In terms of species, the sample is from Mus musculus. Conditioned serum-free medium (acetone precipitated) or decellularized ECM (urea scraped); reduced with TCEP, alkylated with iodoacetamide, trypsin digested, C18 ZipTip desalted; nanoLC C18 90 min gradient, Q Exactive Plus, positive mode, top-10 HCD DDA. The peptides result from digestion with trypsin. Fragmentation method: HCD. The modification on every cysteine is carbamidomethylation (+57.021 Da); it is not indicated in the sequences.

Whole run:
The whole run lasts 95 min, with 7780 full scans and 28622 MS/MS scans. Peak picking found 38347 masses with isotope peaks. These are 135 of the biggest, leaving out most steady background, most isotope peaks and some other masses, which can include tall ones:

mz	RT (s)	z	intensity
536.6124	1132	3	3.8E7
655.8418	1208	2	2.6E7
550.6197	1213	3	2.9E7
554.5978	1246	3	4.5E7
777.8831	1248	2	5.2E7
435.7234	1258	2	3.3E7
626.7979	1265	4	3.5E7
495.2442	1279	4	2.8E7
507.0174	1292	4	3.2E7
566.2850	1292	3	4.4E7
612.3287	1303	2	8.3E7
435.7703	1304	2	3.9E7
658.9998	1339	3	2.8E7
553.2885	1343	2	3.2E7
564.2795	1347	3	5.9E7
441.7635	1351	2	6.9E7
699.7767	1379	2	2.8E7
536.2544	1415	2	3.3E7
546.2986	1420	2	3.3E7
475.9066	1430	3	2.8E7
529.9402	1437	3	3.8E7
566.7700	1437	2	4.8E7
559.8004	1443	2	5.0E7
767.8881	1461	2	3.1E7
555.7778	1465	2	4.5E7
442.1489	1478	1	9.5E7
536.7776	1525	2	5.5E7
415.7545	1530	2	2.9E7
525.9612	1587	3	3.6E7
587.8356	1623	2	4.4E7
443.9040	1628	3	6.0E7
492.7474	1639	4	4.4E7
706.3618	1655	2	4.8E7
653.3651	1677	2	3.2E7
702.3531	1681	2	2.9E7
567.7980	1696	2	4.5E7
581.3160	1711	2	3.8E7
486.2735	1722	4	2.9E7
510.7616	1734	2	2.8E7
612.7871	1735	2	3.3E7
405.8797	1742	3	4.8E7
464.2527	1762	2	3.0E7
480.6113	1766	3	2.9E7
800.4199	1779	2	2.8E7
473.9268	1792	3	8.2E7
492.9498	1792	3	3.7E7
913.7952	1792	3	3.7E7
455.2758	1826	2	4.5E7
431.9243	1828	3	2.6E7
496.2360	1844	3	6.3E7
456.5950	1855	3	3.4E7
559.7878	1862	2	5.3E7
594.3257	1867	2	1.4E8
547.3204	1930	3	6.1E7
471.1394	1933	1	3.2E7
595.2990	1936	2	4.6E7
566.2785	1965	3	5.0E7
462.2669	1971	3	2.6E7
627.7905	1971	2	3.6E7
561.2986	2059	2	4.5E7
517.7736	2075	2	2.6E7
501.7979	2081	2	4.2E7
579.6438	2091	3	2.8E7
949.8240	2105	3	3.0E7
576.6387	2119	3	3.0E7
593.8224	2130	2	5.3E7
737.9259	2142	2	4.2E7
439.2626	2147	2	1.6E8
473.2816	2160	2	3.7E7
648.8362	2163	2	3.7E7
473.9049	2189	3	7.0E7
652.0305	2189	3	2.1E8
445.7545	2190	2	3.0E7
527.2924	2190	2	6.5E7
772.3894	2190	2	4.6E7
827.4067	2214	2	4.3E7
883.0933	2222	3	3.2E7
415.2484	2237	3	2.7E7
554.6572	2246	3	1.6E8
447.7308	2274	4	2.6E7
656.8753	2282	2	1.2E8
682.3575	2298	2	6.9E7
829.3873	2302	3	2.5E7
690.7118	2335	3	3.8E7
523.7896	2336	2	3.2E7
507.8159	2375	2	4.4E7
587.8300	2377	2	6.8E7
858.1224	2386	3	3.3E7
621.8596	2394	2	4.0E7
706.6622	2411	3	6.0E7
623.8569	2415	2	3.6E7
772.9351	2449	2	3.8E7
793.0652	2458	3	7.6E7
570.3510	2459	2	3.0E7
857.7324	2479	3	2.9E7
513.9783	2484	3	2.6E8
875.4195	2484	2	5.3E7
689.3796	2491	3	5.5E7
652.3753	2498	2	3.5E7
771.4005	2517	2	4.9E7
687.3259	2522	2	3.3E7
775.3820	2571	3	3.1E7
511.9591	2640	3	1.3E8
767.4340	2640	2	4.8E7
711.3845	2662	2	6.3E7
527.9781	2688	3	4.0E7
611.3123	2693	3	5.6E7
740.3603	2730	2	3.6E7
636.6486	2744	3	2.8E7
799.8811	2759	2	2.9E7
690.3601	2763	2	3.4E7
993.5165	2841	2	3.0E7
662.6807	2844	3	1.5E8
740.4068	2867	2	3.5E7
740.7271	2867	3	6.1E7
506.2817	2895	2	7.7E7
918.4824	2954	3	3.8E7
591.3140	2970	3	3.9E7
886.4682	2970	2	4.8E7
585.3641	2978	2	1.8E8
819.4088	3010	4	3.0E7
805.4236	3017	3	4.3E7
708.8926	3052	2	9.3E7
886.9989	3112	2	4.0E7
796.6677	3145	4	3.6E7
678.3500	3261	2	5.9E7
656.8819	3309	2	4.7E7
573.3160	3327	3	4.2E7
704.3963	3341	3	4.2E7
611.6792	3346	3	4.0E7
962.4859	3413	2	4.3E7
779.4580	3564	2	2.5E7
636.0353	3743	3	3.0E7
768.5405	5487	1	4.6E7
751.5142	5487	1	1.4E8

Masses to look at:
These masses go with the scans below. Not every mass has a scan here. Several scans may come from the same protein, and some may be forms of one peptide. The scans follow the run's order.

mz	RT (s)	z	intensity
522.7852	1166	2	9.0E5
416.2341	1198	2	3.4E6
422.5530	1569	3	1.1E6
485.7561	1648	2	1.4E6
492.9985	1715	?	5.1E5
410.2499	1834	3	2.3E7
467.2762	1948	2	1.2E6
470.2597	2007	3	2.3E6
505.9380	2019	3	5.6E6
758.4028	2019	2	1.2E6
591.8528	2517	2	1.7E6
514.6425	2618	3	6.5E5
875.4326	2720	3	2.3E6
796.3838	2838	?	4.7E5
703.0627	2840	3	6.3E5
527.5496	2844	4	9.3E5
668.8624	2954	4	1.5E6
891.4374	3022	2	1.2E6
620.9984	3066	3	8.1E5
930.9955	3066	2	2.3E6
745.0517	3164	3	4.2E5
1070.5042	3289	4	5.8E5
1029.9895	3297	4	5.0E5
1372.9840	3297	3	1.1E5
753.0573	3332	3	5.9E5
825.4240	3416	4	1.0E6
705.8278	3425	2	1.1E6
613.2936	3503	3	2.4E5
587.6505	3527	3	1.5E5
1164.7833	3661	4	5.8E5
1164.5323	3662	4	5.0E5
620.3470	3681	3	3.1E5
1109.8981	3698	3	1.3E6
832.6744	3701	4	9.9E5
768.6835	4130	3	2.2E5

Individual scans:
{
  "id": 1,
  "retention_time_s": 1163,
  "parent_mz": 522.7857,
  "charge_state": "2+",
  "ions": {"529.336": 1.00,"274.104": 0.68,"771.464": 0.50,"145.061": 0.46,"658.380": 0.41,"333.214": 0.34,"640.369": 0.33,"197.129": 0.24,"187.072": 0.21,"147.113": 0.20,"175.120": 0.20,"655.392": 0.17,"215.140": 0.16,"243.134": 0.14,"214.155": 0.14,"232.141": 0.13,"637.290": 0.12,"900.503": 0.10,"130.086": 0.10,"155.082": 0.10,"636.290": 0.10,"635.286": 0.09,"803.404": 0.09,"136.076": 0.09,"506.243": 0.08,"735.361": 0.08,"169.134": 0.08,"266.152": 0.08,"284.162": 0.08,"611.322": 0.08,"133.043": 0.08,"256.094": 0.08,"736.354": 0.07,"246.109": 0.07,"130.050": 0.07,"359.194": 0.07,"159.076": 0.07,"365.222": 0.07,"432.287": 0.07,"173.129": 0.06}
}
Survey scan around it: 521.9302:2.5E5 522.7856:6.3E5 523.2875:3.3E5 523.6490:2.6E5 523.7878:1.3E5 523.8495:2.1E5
Peptide call: SGEIEPVSVK
Match confidence: 99%
Competing matches: n/a
Protein: 10 kDa heat shock protein, mitochondrial (Hspe1, Q64433)
Identified fragments: 147.113 (y(1)), 333.214 (y(3)), 432.287 (y(4)), 529.336 (y(5)), 658.380 (y(6)), 771.464 (y(7)), 900.503 (y(8)), 145.061 (b(2)), 274.104 (b(3)), 130.086 (y(1)-17), 640.369 (y(6)-18), 256.094 (b(3)-18), 246.109 (a(3)), 159.076 (int(GE-28)), 169.134 (int(PV-28)), 187.072 (int(GE)), 197.129 (int(PV)), 215.140 (int(EI-28)), 243.134 (int(EI)), 266.152 (int(PVS-18)), 284.162 (int(PVS))

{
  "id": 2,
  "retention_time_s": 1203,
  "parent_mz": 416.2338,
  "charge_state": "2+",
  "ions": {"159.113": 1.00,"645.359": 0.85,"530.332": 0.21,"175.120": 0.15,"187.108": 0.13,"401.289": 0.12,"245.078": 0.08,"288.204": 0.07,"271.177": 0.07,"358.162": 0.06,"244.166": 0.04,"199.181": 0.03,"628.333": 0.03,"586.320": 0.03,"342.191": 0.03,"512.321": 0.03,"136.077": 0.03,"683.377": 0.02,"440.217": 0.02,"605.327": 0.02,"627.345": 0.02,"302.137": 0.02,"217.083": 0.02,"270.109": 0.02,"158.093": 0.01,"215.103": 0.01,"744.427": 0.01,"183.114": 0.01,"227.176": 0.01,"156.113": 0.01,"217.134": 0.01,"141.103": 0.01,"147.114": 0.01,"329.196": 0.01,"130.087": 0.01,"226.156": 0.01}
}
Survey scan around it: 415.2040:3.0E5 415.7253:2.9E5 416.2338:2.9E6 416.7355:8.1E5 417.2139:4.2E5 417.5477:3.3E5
Peptide call: SVDEIIR
Match confidence: 99%
Competing matches: n/a
Protein: Peroxiredoxin-1 (Prdx1, P35700)
Identified fragments: 175.120 (y(1)), 288.204 (y(2)), 401.289 (y(3)), 530.332 (y(4)), 645.359 (y(5)), 744.427 (y(6)), 187.108 (b(2)), 302.137 (b(3)), 158.093 (y(1)-17), 271.177 (y(2)-17), 512.321 (y(4)-18), 627.345 (y(5)-18), 628.333 (y(5)-17), 159.113 (a(2)), 199.181 (int(II-28)), 215.103 (int(VD)), 217.083 (int(DE-28)), 227.176 (int(II)), 245.078 (int(DE)), 358.162 (int(DEI))

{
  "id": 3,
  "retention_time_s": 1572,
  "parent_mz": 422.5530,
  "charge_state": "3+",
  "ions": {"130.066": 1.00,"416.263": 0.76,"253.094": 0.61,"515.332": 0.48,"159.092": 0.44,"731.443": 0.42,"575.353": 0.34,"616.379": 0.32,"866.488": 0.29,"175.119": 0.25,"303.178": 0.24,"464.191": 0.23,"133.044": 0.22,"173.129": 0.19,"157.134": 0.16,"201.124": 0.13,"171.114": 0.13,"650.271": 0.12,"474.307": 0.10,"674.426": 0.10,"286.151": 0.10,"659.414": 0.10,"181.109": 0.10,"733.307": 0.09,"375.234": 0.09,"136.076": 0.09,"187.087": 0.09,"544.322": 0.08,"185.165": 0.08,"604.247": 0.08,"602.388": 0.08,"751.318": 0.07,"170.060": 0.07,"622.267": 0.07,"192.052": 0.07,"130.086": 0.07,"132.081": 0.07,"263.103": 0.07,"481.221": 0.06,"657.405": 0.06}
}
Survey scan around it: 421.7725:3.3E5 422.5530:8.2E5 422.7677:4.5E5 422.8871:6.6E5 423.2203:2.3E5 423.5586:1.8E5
Peptide call: HDPGGWTVIQR
Match confidence: 99%
Competing matches: n/a
Protein: Angiopoietin-related protein 2 (Angptl2, Q9R045)
Identified fragments: 175.119 (y(1)), 303.178 (y(2)), 416.263 (y(3)), 515.332 (y(4)), 616.379 (y(5)), 253.094 (b(2)), 464.191 (b(5)), 650.271 (b(6)), 751.318 (b(7)), 286.151 (y(2)-17), 733.307 (b(7)-18), 173.129 (int(TV-28)), 201.124 (int(TV)), 159.092 (W immonium)

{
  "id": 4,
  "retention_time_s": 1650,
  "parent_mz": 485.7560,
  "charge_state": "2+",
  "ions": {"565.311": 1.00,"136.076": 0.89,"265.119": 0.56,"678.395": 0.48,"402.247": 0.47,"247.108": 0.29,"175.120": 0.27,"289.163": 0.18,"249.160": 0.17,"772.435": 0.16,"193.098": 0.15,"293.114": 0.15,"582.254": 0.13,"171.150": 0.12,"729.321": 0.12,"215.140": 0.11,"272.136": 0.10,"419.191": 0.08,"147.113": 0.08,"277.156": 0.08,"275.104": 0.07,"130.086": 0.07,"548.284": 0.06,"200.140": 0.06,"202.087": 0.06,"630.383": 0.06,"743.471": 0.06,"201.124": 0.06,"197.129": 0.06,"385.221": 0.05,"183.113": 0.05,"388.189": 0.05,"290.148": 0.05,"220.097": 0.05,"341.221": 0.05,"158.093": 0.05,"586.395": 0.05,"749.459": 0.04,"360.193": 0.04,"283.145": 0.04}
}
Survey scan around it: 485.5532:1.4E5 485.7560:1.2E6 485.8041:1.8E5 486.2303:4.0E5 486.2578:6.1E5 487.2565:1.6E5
Peptide call: EYIYLNR
Match confidence: 99%
Competing matches: n/a
Protein: Angiopoietin-related protein 2 (Angptl2, Q9R045)
Identified fragments: 175.120 (y(1)), 289.163 (y(2)), 402.247 (y(3)), 565.311 (y(4)), 678.395 (y(5)), 293.114 (b(2)), 158.093 (y(1)-17), 272.136 (y(2)-17), 385.221 (y(3)-17), 548.284 (y(4)-17), 275.104 (b(2)-18), 388.189 (b(3)-18), 265.119 (a(2)), 249.160 (int(YI-28)), 277.156 (int(YI)), 136.076 (Y immonium)

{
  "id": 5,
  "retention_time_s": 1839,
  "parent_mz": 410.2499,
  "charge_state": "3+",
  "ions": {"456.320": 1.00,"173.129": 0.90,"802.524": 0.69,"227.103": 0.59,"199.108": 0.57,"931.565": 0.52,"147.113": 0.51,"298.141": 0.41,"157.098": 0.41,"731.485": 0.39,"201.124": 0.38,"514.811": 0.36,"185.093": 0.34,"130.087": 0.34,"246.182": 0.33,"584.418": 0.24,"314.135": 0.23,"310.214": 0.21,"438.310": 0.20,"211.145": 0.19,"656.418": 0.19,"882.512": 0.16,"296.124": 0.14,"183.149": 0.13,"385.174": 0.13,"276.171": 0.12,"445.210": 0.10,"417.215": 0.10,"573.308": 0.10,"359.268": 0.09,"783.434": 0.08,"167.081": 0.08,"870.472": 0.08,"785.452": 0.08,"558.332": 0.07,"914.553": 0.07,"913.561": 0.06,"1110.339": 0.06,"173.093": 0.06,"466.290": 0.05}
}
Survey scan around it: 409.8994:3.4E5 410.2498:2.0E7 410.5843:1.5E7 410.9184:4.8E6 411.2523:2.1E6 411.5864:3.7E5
Peptide call: ISPEAFKPLVK
Match confidence: 99%
Competing matches: n/a
Protein: Decorin (Dcn, P28654)
Identified fragments: 147.113 (y(1)), 246.182 (y(2)), 359.268 (y(3)), 456.320 (y(4)), 584.418 (y(5)), 731.485 (y(6)), 802.524 (y(7)), 931.565 (y(8)), 466.290 (y(8)^2+), 514.811 (y(9)^2+), 558.332 (y(10)^2+), 201.124 (b(2)), 870.472 (b(8)), 130.087 (y(1)-17), 438.310 (y(4)-18), 913.561 (y(8)-18), 173.129 (a(2)), 157.098 (int(SP-28)), 167.081 (int(SP-18)), 183.149 (int(PL-28)), 185.093 (int(SP)), 199.108 (int(PE-28)), 211.145 (int(PL)), 227.103 (int(PE)), 276.171 (int(FK)), 296.124 (int(SPE-18)), 298.141 (int(PEA)), 310.214 (int(PLV)), 314.135 (int(SPE)), 385.174 (int(SPEA)), 445.210 (int(PEAF)), 573.308 (int(PEAFK))

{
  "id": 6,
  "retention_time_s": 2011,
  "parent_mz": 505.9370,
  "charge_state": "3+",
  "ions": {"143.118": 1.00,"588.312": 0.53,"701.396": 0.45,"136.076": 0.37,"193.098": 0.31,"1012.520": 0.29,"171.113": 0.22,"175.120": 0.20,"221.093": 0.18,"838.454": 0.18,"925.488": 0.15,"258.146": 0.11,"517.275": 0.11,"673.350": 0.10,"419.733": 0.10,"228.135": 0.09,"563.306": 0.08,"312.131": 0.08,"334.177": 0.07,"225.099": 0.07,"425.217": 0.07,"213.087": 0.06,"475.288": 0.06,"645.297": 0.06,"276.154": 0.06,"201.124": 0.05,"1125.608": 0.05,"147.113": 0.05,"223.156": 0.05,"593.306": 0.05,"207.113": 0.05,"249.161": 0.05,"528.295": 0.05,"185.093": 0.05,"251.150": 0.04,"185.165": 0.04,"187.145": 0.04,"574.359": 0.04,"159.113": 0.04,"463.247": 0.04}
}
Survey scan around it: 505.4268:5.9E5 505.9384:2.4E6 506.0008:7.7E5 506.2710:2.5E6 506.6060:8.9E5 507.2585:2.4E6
Peptide call: GLGYLSSHIANVER
Match confidence: 99%
Competing matches: n/a
Protein: Gelsolin (Gsn, P13020)
Identified fragments: 175.120 (y(1)), 517.275 (y(4)), 588.312 (y(5)), 701.396 (y(6)), 838.454 (y(7)), 419.733 (y(7)^2+), 925.488 (y(8)), 463.247 (y(8)^2+), 1012.520 (y(9)), 1125.608 (y(10)), 563.306 (y(10)^2+), 673.350 (y(12)^2+), 171.113 (b(2)), 228.135 (b(3)), 143.118 (a(2)), 193.098 (int(GY-28)), 201.124 (int(LS)), 221.093 (int(GY)), 223.156 (int(HI-28)), 225.099 (int(SH)), 251.150 (int(HI)), 312.131 (int(SSH)), 334.177 (int(LGY)), 425.217 (int(LSSH)), 136.076 (Y immonium)

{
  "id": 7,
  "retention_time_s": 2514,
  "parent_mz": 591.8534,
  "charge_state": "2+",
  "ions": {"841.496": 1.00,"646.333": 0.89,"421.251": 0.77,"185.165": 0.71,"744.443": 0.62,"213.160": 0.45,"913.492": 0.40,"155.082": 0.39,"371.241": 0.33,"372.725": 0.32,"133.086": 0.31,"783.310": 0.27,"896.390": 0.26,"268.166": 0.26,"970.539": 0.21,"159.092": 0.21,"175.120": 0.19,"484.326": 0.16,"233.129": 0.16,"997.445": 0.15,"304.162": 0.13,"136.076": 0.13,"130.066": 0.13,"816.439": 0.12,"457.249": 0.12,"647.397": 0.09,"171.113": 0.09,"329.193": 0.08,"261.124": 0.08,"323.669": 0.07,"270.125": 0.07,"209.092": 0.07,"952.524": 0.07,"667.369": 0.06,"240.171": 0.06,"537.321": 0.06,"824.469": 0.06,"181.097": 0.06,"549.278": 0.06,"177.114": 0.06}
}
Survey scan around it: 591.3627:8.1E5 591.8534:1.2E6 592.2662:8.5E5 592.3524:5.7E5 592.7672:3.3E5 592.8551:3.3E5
Peptide call: VLEPPYLPVR
Match confidence: 99%
Competing matches: n/a
Protein: Lysyl oxidase homolog 1 (Loxl1, P97873)
Identified fragments: 175.120 (y(1)), 371.241 (y(3)), 484.326 (y(4)), 744.443 (y(6)), 372.725 (y(6)^2+), 841.496 (y(7)), 421.251 (y(7)^2+), 970.539 (y(8)), 213.160 (b(2)), 824.469 (y(7)-17), 952.524 (y(8)-18), 185.165 (a(2)), 233.129 (int(PY-28)), 261.124 (int(PY)), 136.076 (Y immonium)
Probably mixed in: LGVPGLPGYPGR, 2+, precursor 591.84. Ions: 171.113 (b(2)), 329.193 (y(3)), 549.278 (y(5)), 646.333 (y(6)), 816.439 (y(8)), 913.492 (y(9))

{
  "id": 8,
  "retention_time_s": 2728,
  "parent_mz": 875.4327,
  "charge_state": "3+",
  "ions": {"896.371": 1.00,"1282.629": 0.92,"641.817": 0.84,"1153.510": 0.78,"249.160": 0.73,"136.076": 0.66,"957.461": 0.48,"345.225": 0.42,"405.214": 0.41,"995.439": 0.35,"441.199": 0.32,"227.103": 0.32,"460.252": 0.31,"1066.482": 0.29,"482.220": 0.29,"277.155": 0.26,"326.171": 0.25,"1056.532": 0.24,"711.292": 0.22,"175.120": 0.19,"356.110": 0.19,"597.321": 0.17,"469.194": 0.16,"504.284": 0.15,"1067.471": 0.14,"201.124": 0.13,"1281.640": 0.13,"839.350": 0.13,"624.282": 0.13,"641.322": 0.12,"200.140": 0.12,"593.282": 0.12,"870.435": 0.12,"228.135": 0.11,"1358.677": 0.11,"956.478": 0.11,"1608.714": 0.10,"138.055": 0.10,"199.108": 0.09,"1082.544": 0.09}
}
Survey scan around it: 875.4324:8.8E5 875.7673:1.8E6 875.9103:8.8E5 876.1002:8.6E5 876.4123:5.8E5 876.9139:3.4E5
Peptide call: YIQVVYLHNNNISAVGQNDFCR
Match confidence: 99%
Competing matches: n/a
Protein: Decorin (Dcn, P28654)
Identified fragments: 175.120 (y(1)), 482.220 (y(3)), 711.292 (y(5)), 839.350 (y(6)), 896.371 (y(7)), 995.439 (y(8)), 1066.482 (y(9)), 1153.510 (y(10)), 1608.714 (y(14)), 277.155 (b(2)), 405.214 (b(3)), 504.284 (b(4)), 249.160 (a(2)), 200.140 (int(QV-28)), 201.124 (int(IS)), 228.135 (int(QV)), 136.076 (Y immonium)

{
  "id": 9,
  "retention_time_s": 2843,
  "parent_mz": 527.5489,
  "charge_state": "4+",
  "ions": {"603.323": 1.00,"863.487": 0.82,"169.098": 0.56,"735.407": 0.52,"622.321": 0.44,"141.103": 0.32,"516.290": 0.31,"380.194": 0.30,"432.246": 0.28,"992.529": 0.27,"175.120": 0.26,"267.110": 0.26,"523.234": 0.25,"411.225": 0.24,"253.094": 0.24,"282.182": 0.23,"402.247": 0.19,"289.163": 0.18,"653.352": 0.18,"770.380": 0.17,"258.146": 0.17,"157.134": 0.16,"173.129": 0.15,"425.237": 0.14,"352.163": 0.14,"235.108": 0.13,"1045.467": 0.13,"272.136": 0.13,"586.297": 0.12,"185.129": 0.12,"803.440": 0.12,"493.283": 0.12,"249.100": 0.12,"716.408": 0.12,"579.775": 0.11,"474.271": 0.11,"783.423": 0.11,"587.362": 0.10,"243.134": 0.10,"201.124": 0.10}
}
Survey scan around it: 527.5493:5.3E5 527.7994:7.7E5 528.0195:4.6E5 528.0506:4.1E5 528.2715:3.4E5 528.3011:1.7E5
Peptide call: EHILELVPAIEPLNNHIR
Match confidence: 98%
Competing matches: n/a
Protein: Fibrillin-2 (Fbn2, Q61555)
Identified fragments: 175.120 (y(1)), 653.352 (y(5)), 863.487 (y(7)), 432.246 (y(7)^2+), 992.529 (y(8)), 425.237 (y(11)^3+), 267.110 (b(2)), 380.194 (b(3)), 493.283 (b(4)), 622.321 (b(5)), 735.407 (b(6)), 249.100 (b(2)-18), 282.182 (int(PAI)), 411.225 (int(PAIE))

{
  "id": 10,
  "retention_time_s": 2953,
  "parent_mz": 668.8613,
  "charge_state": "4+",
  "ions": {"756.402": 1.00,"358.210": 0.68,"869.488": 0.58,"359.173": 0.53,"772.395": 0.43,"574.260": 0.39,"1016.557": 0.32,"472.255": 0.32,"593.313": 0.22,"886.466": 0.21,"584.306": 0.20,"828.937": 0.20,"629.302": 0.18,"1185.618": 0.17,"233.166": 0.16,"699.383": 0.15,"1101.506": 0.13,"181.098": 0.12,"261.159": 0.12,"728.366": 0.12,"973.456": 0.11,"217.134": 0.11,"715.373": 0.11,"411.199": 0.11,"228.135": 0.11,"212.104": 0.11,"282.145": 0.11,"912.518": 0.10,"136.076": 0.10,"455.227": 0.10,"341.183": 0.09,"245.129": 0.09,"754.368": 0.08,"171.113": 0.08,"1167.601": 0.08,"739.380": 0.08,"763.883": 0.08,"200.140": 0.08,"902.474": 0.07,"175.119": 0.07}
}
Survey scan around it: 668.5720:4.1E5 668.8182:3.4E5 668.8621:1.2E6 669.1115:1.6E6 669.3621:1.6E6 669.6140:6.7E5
Peptide call: KQKVEGSEPTTPFNLFIGNLNPNK
Match confidence: 90%
Competing matches: n/a
Protein: Nucleolin (Ncl, P09405)
Identified fragments: 261.159 (y(2)), 358.210 (y(3)), 472.255 (y(4)), 699.383 (y(6)), 756.402 (y(7)), 869.488 (y(8)), 1016.557 (y(9)), 886.466 (b(8)), 1185.618 (b(11)), 593.313 (b(11)^2+), 715.373 (b(13)^2+), 772.395 (b(14)^2+), 828.937 (b(15)^2+), 902.474 (b(16)^2+), 341.183 (y(3)-17), 455.227 (y(4)-17), 739.380 (y(7)-17), 1167.601 (b(11)-18), 584.306 (b(11)-18^2+), 763.883 (b(14)-17^2+), 171.113 (int(IG)), 200.140 (int(NL-28)), 212.104 (int(NP)), 217.134 (int(PF-28)), 228.135 (int(NL)), 245.129 (int(PF)), 359.173 (int(PFN))

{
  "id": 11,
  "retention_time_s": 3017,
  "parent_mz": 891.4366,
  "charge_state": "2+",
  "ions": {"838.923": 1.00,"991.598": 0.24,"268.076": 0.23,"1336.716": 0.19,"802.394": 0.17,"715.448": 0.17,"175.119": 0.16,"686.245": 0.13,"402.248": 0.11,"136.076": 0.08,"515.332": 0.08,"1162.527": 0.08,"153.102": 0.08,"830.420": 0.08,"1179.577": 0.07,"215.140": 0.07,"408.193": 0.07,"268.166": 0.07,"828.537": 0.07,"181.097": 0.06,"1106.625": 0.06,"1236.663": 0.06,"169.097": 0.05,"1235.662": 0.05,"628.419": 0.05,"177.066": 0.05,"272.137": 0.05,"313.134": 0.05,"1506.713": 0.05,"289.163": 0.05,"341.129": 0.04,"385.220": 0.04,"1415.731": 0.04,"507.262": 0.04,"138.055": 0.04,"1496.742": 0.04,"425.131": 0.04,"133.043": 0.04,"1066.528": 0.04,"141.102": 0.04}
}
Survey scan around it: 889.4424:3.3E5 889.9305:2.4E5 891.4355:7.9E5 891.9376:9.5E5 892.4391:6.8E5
Peptide call: no reliable match

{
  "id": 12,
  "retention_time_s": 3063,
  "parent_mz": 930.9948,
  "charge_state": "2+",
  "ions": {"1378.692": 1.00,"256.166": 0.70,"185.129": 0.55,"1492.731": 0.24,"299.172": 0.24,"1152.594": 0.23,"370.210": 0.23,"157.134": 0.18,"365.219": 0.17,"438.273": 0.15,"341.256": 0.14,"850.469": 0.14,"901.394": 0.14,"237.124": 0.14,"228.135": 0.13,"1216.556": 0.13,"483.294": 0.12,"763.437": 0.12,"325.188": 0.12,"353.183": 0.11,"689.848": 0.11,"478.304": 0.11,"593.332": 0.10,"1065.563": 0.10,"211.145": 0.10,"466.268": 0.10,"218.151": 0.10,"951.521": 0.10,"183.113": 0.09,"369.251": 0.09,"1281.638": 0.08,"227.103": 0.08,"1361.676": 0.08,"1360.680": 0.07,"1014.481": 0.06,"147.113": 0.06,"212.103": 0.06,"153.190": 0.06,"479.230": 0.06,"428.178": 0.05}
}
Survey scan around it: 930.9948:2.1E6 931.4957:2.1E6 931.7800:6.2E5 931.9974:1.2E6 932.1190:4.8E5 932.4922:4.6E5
Peptide call: LAALNPESNTSGLDIFAK
Match confidence: 99%
Competing matches: n/a
Protein: Chloride intracellular channel protein 1 (Clic1, Q9Z1Q5)
Identified fragments: 147.113 (y(1)), 218.151 (y(2)), 365.219 (y(3)), 478.304 (y(4)), 593.332 (y(5)), 763.437 (y(7)), 850.469 (y(8)), 951.521 (y(9)), 1065.563 (y(10)), 1152.594 (y(11)), 1281.638 (y(12)), 1378.692 (y(13)), 689.848 (y(13)^2+), 1492.731 (y(14)), 185.129 (b(2)), 256.166 (b(3)), 369.251 (b(4)), 483.294 (b(5)), 1360.680 (y(13)-18), 466.268 (b(5)-17), 157.134 (a(2)), 341.256 (a(4)), 212.103 (int(NP)), 227.103 (int(PE)), 228.135 (int(LN)), 299.172 (int(ALN)), 325.188 (int(LNP)), 370.210 (int(AALN)), 428.178 (int(NPES)), 1361.676 (y(13)-18 isotope)

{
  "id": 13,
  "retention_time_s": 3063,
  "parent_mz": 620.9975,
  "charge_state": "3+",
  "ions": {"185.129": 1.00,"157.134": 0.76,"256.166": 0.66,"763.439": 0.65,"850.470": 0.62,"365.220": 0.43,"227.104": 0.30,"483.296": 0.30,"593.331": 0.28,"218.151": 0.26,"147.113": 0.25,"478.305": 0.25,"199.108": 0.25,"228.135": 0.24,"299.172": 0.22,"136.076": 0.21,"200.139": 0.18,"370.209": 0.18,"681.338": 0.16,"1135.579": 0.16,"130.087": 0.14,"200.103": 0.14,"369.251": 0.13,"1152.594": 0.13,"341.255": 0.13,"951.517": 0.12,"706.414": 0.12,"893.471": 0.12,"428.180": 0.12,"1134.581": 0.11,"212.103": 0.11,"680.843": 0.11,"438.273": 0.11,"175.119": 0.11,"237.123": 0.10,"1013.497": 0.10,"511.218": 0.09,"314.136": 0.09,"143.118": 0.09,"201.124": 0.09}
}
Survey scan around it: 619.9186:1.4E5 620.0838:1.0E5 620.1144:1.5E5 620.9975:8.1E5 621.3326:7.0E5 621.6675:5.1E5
The same neutral mass as scan 12, in a different charge state and at about the same time. Recurring here: scan 12's y(2), y(3), y(4), y(5), y(7), y(8), y(9) and y(11).
Peptide call: LAALNPESNTSGLDIFAK
Match confidence: 99%
Competing matches: n/a
Protein: Chloride intracellular channel protein 1 (Clic1, Q9Z1Q5)
Identified fragments: 147.113 (y(1)), 218.151 (y(2)), 365.220 (y(3)), 478.305 (y(4)), 593.331 (y(5)), 706.414 (y(6)), 763.439 (y(7)), 850.470 (y(8)), 951.517 (y(9)), 1152.594 (y(11)), 185.129 (b(2)), 256.166 (b(3)), 369.251 (b(4)), 483.296 (b(5)), 130.087 (y(1)-17), 200.139 (y(2)-18), 201.124 (y(2)-17), 1134.581 (y(11)-18), 680.843 (y(13)-18^2+), 681.338 (y(13)-17^2+), 157.134 (a(2)), 341.255 (a(4)), 199.108 (int(PE-28)), 212.103 (int(NP)), 227.104 (int(PE)), 228.135 (int(LN)), 299.172 (int(ALN)), 314.136 (int(PES)), 370.209 (int(AALN)), 428.180 (int(NPES)), 1135.579 (y(11)-18 isotope)

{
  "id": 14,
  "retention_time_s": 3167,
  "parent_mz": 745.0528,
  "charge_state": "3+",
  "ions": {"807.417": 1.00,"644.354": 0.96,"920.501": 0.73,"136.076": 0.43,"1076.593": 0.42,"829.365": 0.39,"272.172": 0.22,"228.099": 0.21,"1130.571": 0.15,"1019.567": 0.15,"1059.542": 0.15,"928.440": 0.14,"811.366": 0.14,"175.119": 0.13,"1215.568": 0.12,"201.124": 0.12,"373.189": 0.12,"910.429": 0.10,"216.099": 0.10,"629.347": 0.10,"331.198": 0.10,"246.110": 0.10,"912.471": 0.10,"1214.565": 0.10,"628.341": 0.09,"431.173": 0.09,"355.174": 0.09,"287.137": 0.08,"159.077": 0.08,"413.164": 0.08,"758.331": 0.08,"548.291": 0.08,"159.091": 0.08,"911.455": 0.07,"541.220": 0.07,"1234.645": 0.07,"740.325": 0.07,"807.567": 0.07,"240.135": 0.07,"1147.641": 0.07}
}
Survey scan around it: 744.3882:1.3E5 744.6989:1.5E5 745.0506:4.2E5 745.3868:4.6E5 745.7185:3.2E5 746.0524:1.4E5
Peptide call: GAGGGMGAGAAAVASAGVIYPFQPR
Match confidence: 90%
Competing matches: n/a
Protein: Lysyl oxidase homolog 1 (Loxl1, P97873)
Identified fragments: 175.119 (y(1)), 272.172 (y(2)), 644.354 (y(5)), 807.417 (y(6)), 920.501 (y(7)), 1019.567 (y(8)), 1076.593 (y(9)), 1147.641 (y(10)), 431.173 (b(6)), 758.331 (b(11)), 829.365 (b(12)), 928.440 (b(13)), 1214.565 (b(17)), 413.164 (b(6)-18), 541.220 (b(8)-18), 740.325 (b(11)-18), 811.366 (b(12)-18), 910.429 (b(13)-18), 159.077 (int(AS)), 216.099 (int(SAG)), 287.137 (int(ASAG)), 373.189 (int(PFQ)), 136.076 (Y immonium), 1215.568 (b(17) isotope)

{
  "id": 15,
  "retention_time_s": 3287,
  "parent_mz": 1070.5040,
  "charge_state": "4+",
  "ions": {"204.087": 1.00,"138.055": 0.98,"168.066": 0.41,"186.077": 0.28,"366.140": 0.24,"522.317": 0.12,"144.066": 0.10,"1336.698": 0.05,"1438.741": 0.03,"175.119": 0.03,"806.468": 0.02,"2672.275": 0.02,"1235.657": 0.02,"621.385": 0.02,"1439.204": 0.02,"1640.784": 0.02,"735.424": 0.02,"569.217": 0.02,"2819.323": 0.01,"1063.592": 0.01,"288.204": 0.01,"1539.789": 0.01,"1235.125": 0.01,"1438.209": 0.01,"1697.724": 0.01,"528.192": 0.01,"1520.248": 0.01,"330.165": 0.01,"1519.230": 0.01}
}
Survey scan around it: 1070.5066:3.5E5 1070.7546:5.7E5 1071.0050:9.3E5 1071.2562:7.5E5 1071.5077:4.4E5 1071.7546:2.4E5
Peptide call: not identified

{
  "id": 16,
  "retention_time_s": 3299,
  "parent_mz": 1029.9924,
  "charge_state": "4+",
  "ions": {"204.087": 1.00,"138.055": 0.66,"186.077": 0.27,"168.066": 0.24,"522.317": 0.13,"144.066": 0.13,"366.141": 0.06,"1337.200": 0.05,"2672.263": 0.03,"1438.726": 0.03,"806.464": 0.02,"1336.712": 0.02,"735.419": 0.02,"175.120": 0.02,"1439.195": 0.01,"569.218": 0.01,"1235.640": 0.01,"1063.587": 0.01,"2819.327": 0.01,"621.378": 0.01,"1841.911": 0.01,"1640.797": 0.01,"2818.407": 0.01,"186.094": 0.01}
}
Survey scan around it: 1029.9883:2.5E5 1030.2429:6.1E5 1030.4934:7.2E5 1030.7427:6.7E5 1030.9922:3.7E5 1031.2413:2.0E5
Peptide call: LGLSFNSITVMENGSLANVPHLR with an N-glycan of about 1648 Da, composition not settled
Match confidence: 90%
Competing matches: n/a
Protein: Decorin (Dcn, P28654)
Identified fragments: 175.120 (y(1)), 522.317 (y(4)), 621.378 (y(5)), 735.419 (y(6)), 806.464 (y(7)), 1063.587 (y(10)), 138.055 (oxonium HexNAc fragment), 144.066 (oxonium HexNAc fragment), 168.066 (oxonium HexNAc-2H2O), 186.077 (oxonium HexNAc-H2O), 204.087 (oxonium HexNAc), 366.141 (oxonium HexHexNAc), 1336.712 (Y1^2+), 2818.407 (Y1+Fuc)

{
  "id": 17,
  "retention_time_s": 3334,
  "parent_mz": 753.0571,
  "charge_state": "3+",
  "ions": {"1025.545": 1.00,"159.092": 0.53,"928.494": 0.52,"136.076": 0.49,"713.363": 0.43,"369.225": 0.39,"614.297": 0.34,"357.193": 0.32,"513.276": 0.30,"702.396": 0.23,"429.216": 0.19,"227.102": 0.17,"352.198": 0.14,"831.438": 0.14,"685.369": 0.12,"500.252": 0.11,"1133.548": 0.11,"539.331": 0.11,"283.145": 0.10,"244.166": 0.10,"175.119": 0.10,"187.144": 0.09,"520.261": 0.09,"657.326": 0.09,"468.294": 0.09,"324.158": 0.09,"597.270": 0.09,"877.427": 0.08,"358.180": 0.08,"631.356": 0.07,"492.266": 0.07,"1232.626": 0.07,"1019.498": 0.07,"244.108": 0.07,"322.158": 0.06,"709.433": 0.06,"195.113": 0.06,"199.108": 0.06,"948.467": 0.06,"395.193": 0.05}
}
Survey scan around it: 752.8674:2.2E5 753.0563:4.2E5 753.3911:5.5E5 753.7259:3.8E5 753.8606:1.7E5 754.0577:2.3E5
Peptide call: LGWYPPYAANVPPEAYVPPR
Match confidence: 99%
Competing matches: n/a
Protein: Lysyl oxidase homolog 1 (Loxl1, P97873)
Identified fragments: 175.119 (y(1)), 369.225 (y(3)), 468.294 (y(4)), 631.356 (y(5)), 702.396 (y(6)), 831.438 (y(7)), 928.494 (y(8)), 1025.545 (y(9)), 513.276 (y(9)^2+), 357.193 (b(3)), 520.261 (b(4)), 877.427 (b(7)), 948.467 (b(8)), 1019.498 (b(9)), 1133.548 (b(10)), 1232.626 (b(11)), 352.198 (y(3)-17), 685.369 (y(6)-17), 492.266 (a(4)), 195.113 (int(PP)), 199.108 (int(PE-28)), 227.102 (int(PE)), 244.108 (int(GW)), 324.158 (int(PPE)), 358.180 (int(YPP)), 395.193 (int(PPEA)), 429.216 (int(PPYA)), 500.252 (int(PPYAA)), 614.297 (int(PPYAAN)), 657.326 (int(PPEAYV)), 136.076 (Y immonium), 159.092 (W immonium)

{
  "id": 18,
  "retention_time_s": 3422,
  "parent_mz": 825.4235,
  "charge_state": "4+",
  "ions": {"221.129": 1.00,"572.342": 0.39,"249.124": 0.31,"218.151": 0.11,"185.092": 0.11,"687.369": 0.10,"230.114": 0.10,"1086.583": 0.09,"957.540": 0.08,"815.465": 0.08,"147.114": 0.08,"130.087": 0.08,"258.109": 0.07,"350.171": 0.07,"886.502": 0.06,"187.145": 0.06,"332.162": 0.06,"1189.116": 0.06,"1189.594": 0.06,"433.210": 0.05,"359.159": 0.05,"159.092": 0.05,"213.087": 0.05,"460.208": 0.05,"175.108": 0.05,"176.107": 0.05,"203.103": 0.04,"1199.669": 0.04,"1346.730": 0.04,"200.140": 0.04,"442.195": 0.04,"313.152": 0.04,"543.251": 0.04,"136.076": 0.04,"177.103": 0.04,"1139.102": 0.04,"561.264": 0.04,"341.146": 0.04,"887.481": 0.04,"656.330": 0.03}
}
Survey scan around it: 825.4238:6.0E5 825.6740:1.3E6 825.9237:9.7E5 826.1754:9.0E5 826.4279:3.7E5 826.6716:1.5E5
Peptide call: TFTTQETITNAETAKEWFLEAAKDPSAVAK
Match confidence: 90%
Competing matches: n/a
Protein: Glucose-6-phosphate isomerase (Gpi, P06745)
Identified fragments: 147.114 (y(1)), 218.151 (y(2)), 572.342 (y(6)), 687.369 (y(7)), 815.465 (y(8)), 886.502 (y(9)), 957.540 (y(10)), 1086.583 (y(11)), 1199.669 (y(12)), 1346.730 (y(13)), 1189.116 (y(22)^2+), 249.124 (b(2)), 350.171 (b(3)), 130.087 (y(1)-17), 200.140 (y(2)-18), 332.162 (b(3)-18), 433.210 (b(4)-18), 561.264 (b(5)-18), 221.129 (a(2)), 175.108 (int(TT-28)), 185.092 (int(PS)), 203.103 (int(TT)), 213.087 (int(DP)), 230.114 (int(TQ)), 258.109 (int(QE)), 341.146 (int(TQE-18)), 359.159 (int(TQE)), 460.208 (int(TTQE)), 159.092 (W immonium)

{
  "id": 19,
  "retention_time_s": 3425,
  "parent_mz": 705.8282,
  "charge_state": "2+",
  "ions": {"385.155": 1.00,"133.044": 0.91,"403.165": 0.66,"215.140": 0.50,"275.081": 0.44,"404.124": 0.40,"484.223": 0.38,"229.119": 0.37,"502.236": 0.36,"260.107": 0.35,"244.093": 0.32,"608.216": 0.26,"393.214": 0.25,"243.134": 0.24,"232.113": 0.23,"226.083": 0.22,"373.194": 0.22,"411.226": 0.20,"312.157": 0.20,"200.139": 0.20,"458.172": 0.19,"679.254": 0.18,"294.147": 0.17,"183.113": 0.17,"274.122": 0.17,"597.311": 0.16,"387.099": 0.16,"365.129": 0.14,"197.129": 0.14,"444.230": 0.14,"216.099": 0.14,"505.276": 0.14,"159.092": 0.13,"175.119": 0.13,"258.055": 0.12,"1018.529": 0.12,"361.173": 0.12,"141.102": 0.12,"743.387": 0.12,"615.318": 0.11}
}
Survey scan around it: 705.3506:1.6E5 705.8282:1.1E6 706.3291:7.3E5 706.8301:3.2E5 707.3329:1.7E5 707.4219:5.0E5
Peptide call: unknown

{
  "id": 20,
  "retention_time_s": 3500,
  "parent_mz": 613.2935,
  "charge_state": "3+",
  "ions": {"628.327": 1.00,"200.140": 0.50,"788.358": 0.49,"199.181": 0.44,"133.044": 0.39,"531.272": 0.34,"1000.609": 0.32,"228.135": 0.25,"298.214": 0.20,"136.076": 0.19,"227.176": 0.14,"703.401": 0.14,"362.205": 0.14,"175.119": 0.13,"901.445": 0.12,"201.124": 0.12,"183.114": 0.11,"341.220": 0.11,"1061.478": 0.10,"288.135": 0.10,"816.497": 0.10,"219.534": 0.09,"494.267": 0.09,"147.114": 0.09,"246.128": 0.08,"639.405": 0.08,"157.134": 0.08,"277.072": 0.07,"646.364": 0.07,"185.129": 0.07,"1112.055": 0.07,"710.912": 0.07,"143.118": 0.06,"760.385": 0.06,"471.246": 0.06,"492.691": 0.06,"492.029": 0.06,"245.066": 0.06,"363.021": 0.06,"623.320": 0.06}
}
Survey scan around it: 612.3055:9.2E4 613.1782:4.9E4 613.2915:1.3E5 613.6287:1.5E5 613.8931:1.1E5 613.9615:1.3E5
Peptide call: NLIGTFMCICPPGMAR
Match confidence: 99%
Competing matches: n/a
Protein: Fibrillin-2 (Fbn2, Q61555)
Identified fragments: 175.119 (y(1)), 531.272 (y(5)), 628.327 (y(6)), 788.358 (y(7)), 901.445 (y(8)), 1061.478 (y(9)), 228.135 (b(2)), 341.220 (b(3)), 646.364 (b(6)), 760.385 (b(7)-17), 200.140 (a(2)), 133.044 (C(cam) immonium)
Probably mixed in: LIALLEVLSQK, 2+, precursor 613.89. Ions: 147.114 (y(1)), 227.176 (b(2)), 298.214 (b(3)), 362.205 (y(3)), 703.401 (y(6)), 1000.609 (y(9))

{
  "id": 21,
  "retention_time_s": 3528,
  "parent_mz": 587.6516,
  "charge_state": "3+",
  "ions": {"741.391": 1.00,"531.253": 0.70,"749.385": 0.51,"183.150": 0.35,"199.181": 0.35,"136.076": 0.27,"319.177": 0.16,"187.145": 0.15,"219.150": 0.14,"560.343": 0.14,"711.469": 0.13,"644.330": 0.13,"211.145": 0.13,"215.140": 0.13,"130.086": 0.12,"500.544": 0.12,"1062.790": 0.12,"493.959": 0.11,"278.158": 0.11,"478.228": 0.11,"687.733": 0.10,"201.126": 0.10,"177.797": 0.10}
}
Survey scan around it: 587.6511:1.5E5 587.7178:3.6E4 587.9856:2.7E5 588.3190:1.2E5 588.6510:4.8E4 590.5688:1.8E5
Peptide call: FVSILMESIPLPDRGS
Match confidence: 90%
Competing matches: n/a
Protein: Purine nucleoside phosphorylase (Pnp, P23492)
Identified fragments: 319.177 (y(3)), 531.253 (y(5)), 644.330 (y(6)), 741.391 (y(7)), 560.343 (b(5)), 749.385 (y(14)-17^2+), 219.150 (a(2)), 183.150 (int(IP-28)), 211.145 (int(IP))

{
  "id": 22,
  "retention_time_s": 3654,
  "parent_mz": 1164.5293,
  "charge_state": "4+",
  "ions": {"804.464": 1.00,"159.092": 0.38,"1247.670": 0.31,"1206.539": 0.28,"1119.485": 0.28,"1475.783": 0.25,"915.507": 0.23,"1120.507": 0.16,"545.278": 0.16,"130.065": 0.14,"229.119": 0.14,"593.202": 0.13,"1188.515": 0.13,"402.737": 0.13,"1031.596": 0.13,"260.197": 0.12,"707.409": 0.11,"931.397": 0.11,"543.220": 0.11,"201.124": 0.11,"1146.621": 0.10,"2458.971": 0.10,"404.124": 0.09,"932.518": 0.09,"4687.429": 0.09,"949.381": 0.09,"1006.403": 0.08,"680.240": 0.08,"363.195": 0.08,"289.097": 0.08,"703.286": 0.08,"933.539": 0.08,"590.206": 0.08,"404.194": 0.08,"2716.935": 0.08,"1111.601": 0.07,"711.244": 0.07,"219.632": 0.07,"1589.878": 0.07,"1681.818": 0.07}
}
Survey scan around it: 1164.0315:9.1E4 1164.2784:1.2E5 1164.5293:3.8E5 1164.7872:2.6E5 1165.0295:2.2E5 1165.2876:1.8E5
Peptide call: YACTSHTQGLSPGCYDTYNADIDCQWIDITDVQPGNYILK picked at isotope +2
Match confidence: 80%
Competing matches: YACTSHTQGLSPGCYDTYN(+0.98)ADIDCQWIDITDVQPGNYILK picked at isotope +1, probability 5%
Protein: Lysyl oxidase homolog 1 (Loxl1, P97873)
Identified fragments (top candidate): 260.197 (y(2)), 707.409 (y(6)), 804.464 (y(7)), 402.737 (y(7)^2+), 932.518 (y(8)), 1031.596 (y(9)), 1146.621 (y(10)), 1247.670 (y(11)), 1475.783 (y(13)), 949.381 (b(8)), 1006.403 (b(9)), 1119.485 (b(10)), 1206.539 (b(11)), 915.507 (y(8)-17), 1188.515 (b(11)-18), 2458.971 (b(22)-17), 201.124 (int(LS)), 229.119 (int(DI)), 289.097 (int(CQ)), 404.124 (int(DCQ)), 590.206 (int(DCQW)), 593.202 (int(PGCYD)), 159.092 (W immonium)

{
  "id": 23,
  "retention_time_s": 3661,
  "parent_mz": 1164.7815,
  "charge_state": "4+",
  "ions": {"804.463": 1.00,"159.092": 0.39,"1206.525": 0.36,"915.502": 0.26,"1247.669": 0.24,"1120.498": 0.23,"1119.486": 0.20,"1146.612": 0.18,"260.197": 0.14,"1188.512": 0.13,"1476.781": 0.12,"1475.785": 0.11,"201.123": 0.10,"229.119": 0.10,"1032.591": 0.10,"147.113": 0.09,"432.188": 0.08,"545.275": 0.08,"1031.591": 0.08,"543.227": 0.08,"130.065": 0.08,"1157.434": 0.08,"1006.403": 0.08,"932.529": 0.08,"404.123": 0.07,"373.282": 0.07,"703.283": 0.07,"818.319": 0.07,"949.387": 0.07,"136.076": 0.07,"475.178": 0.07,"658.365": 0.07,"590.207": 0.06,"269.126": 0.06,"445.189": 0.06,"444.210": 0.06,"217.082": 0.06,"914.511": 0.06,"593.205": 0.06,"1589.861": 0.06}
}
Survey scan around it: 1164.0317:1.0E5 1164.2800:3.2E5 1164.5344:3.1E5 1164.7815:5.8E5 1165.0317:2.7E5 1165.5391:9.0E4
Peptide call: YACTSHTQGLSPGCYDTYNADIDCQWIDITDVQPGNYILK picked at isotope +3
Match confidence: 85%
Competing matches: none of these, probability 15%
Protein: Lysyl oxidase homolog 1 (Loxl1, P97873)
Identified fragments: 147.113 (y(1)), 260.197 (y(2)), 373.282 (y(3)), 804.463 (y(7)), 932.529 (y(8)), 1031.591 (y(9)), 1146.612 (y(10)), 1247.669 (y(11)), 1475.785 (y(13)), 949.387 (b(8)), 1006.403 (b(9)), 1119.486 (b(10)), 1206.525 (b(11)), 915.502 (y(8)-17), 1188.512 (b(11)-18), 201.123 (int(LS)), 217.082 (int(DT)), 229.119 (int(DI)), 269.126 (int(PGN)), 404.123 (int(DCQ)), 432.188 (int(PGNY)), 444.210 (int(TDVQ)), 475.178 (int(CQW)), 545.275 (int(PGNYI)), 590.207 (int(DCQW)), 593.205 (int(PGCYD)), 136.076 (Y immonium), 159.092 (W immonium), 1032.591 (y(9) isotope), 1120.498 (b(10) isotope), 1476.781 (y(13) isotope)

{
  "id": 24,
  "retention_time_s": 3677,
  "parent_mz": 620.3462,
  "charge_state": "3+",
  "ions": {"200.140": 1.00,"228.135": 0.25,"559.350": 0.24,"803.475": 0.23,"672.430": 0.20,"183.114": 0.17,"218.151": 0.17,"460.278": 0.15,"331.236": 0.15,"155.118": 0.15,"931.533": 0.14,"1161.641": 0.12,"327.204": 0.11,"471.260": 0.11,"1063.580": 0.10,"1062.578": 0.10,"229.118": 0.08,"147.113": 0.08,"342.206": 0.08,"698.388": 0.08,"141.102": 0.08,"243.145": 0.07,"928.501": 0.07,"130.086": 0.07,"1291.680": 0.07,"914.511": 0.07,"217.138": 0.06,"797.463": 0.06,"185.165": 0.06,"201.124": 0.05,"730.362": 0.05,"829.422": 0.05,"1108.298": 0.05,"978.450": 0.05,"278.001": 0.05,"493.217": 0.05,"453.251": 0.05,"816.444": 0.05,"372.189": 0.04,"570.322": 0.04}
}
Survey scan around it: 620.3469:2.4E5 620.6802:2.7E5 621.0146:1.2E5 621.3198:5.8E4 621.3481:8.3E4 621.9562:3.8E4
Peptide call: NLVNKEVMQMLVELAK
Match confidence: 99%
Competing matches: n/a
Protein: Glucose-6-phosphate isomerase (Gpi, P06745)
Identified fragments: 147.113 (y(1)), 218.151 (y(2)), 331.236 (y(3)), 460.278 (y(4)), 559.350 (y(5)), 672.430 (y(6)), 803.475 (y(7)), 931.533 (y(8)), 1062.578 (y(9)), 1161.641 (y(10)), 816.444 (y(14)^2+), 228.135 (b(2)), 327.204 (b(3)), 698.388 (b(6)), 797.463 (b(7)), 928.501 (b(8)), 130.086 (y(1)-17), 201.124 (y(2)-17), 914.511 (y(8)-17), 200.140 (a(2)), 229.118 (int(EV)), 243.145 (int(NK)), 342.206 (int(LVE)), 372.189 (int(NKE)), 471.260 (int(VNKE)), 1063.580 (y(9) isotope)

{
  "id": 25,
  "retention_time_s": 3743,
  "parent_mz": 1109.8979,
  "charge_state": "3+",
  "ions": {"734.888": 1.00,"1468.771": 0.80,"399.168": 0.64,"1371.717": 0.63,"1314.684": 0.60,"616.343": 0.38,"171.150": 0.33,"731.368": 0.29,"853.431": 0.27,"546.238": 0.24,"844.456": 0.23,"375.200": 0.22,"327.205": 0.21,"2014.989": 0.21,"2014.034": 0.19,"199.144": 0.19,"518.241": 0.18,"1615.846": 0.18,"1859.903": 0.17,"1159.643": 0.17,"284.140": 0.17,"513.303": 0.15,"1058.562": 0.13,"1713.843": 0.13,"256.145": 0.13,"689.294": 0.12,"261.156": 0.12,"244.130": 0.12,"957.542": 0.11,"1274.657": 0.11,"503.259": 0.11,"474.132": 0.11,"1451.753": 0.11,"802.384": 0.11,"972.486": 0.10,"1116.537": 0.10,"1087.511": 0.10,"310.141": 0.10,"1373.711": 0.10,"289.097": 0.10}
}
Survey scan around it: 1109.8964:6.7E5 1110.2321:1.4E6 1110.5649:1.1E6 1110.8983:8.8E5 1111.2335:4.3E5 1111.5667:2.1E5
Peptide call: VVQCSDLGLDKVPWDFPPDTTLLDLQNNK
Match confidence: 99%
Competing matches: n/a
Protein: Decorin (Dcn, P28654)
Identified fragments: 261.156 (y(2)), 375.200 (y(3)), 503.259 (y(4)), 616.343 (y(5)), 731.368 (y(6)), 844.456 (y(7)), 957.542 (y(8)), 1159.643 (y(10)), 1274.657 (y(11)), 1371.717 (y(12)), 1468.771 (y(13)), 734.888 (y(13)^2+), 1615.846 (y(14)), 199.144 (b(2)), 327.205 (b(3)), 689.294 (b(6)), 802.384 (b(7)), 972.486 (b(9)), 1087.511 (b(10)), 1314.684 (b(12)), 1859.903 (b(16)), 244.130 (y(2)-17), 1451.753 (y(13)-17), 1713.843 (y(15)-17), 171.150 (a(2)), 256.145 (int(PW-28)), 284.140 (int(PW)), 289.097 (int(QC)), 310.141 (int(PPD)), 399.168 (int(PWD)), 546.238 (int(PWDF))

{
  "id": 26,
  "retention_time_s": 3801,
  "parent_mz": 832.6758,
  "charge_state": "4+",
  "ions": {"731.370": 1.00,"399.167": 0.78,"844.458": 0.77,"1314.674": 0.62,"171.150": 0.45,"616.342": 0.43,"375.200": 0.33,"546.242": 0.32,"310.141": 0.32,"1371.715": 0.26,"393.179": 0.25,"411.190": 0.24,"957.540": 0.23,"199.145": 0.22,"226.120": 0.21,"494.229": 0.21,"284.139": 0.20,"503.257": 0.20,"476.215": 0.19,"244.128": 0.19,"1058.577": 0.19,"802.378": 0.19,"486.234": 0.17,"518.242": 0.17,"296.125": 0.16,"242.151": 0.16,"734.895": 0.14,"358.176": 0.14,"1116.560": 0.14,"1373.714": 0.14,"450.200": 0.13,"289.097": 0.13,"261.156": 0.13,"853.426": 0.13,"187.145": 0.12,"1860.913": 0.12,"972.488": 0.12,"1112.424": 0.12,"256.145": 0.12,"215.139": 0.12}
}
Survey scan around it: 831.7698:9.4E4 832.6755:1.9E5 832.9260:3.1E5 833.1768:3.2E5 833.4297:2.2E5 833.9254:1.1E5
The same neutral mass as scan 25, at another charge. The peaks in common include that scan's y(3), y(4), y(5), y(6), y(7), y(8), y(12) and y(13)^2+.
Peptide call: VVQCSDLGLDKVPWDFPPDTTLLDLQNNK
Match confidence: 99%
Competing matches: n/a
Protein: Decorin (Dcn, P28654)
Identified fragments: 261.156 (y(2)), 375.200 (y(3)), 503.257 (y(4)), 616.342 (y(5)), 731.370 (y(6)), 844.458 (y(7)), 957.540 (y(8)), 1058.577 (y(9)), 1371.715 (y(12)), 734.895 (y(13)^2+), 199.145 (b(2)), 802.378 (b(7)), 972.488 (b(9)), 1314.674 (b(12)), 244.128 (y(2)-17), 358.176 (y(3)-17), 486.234 (y(4)-17), 171.150 (a(2)), 187.145 (int(TL-28)), 215.139 (int(TL)), 242.151 (int(LQ)), 256.145 (int(PW-28)), 284.139 (int(PW)), 289.097 (int(QC)), 310.141 (int(PPD)), 399.167 (int(PWD)), 411.190 (int(PPDT))

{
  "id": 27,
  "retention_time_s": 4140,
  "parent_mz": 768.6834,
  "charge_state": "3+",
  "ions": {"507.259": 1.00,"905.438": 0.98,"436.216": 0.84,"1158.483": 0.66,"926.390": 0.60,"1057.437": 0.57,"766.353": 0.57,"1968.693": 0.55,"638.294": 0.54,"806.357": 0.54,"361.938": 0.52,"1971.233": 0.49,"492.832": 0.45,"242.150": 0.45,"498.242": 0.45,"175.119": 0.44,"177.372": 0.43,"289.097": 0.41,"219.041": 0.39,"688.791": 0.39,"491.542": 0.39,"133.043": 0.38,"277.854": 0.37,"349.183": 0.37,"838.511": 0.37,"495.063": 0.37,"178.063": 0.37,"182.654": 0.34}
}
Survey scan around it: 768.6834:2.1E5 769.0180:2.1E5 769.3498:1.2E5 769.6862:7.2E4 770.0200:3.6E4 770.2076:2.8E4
Peptide call: QGLCFAEVLQTMCQMASSSR
Match confidence: 99%
Competing matches: n/a
Protein: Fibrillin-2 (Fbn2, Q61555)
Identified fragments: 175.119 (y(1)), 349.183 (y(3)), 436.216 (y(4)), 507.259 (y(5)), 638.294 (y(6)), 766.353 (y(7)), 926.390 (y(8)), 1057.437 (y(9)), 1158.483 (y(10)), 806.357 (b(7)), 905.438 (b(8)), 242.150 (int(LQ)), 289.097 (int(CQ)), 133.043 (C(cam) immonium)

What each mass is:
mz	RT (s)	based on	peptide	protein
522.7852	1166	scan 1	SGEIEPVSVK	Hspe1
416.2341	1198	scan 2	SVDEIIR	Prdx1
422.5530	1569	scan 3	HDPGGWTVIQR	Angptl2
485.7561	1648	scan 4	EYIYLNR	Angptl2
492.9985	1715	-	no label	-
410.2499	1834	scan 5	ISPEAFKPLVK	Dcn
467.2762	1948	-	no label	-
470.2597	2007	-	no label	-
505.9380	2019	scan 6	GLGYLSSHIANVER	Gsn
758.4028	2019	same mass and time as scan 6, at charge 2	GLGYLSSHIANVER	Gsn
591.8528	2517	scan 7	VLEPPYLPVR	Loxl1
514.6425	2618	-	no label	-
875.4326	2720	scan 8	YIQVVYLHNNNISAVGQNDFCR	Dcn
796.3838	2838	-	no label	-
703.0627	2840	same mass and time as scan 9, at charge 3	EHILELVPAIEPLNNHIR	Fbn2
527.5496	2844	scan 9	EHILELVPAIEPLNNHIR	Fbn2
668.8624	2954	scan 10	KQKVEGSEPTTPFNLFIGNLNPNK	Ncl
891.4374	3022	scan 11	no label	-
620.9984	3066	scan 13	LAALNPESNTSGLDIFAK	Clic1
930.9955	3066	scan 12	LAALNPESNTSGLDIFAK	Clic1
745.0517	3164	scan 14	GAGGGMGAGAAAVASAGVIYPFQPR	Loxl1
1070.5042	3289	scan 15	no label	-
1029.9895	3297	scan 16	LGLSFNSITVMENGSLANVPHLR, glycosylated (about 1648 Da of glycan, composition uncertain)	Dcn
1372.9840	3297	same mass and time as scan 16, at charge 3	LGLSFNSITVMENGSLANVPHLR plus an N-glycan near 1648 Da; its composition is open	Dcn
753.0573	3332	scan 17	LGWYPPYAANVPPEAYVPPR	Loxl1
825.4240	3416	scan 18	TFTTQETITNAETAKEWFLEAAKDPSAVAK	Gpi
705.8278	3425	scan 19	no label	-
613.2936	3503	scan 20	NLIGTFMCICPPGMAR	Fbn2
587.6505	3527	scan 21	FVSILMESIPLPDRGS	Pnp
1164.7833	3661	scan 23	YACTSHTQGLSPGCYDTYNADIDCQWIDITDVQPGNYILK picked at isotope +3	Loxl1
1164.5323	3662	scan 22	YACTSHTQGLSPGCYDTYNADIDCQWIDITDVQPGNYILK picked at isotope +2 (uncertain)	Loxl1
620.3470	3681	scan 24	NLVNKEVMQMLVELAK	Gpi
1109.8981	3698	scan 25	VVQCSDLGLDKVPWDFPPDTTLLDLQNNK	Dcn
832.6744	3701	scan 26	VVQCSDLGLDKVPWDFPPDTTLLDLQNNK	Dcn
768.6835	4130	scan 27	QGLCFAEVLQTMCQMASSSR	Fbn2

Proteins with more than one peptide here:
- Scans 3 and 4: 2 peptides of Angiopoietin-related protein 2 (Angptl2, Q9R045). These scans cover residues 37-43 and 311-321 of its 493 residues.
- Scans 5, 8, 16, 25 and 26: 4 peptides of Decorin (Dcn, P28654). These scans cover residues 59-87, 115-125, 245-267 and 288-309 of its 354 residues.
- Scans 7, 14, 17, 22 and 23: 4 peptides of Lysyl oxidase homolog 1 (Loxl1, P97873). These scans cover residues 208-232, 330-349, 359-368 and 528-567 of its 607 residues.
- Scans 9, 20 and 27: 3 peptides of Fibrillin-2 (Fbn2, Q61555). These scans cover residues 2307-2322, 2376-2395 and 2811-2828 of its 2907 residues.
- Scans 18 and 24: 2 peptides of Glucose-6-phosphate isomerase (Gpi, P06745). These scans cover residues 58-73 and 212-241 of its 558 residues.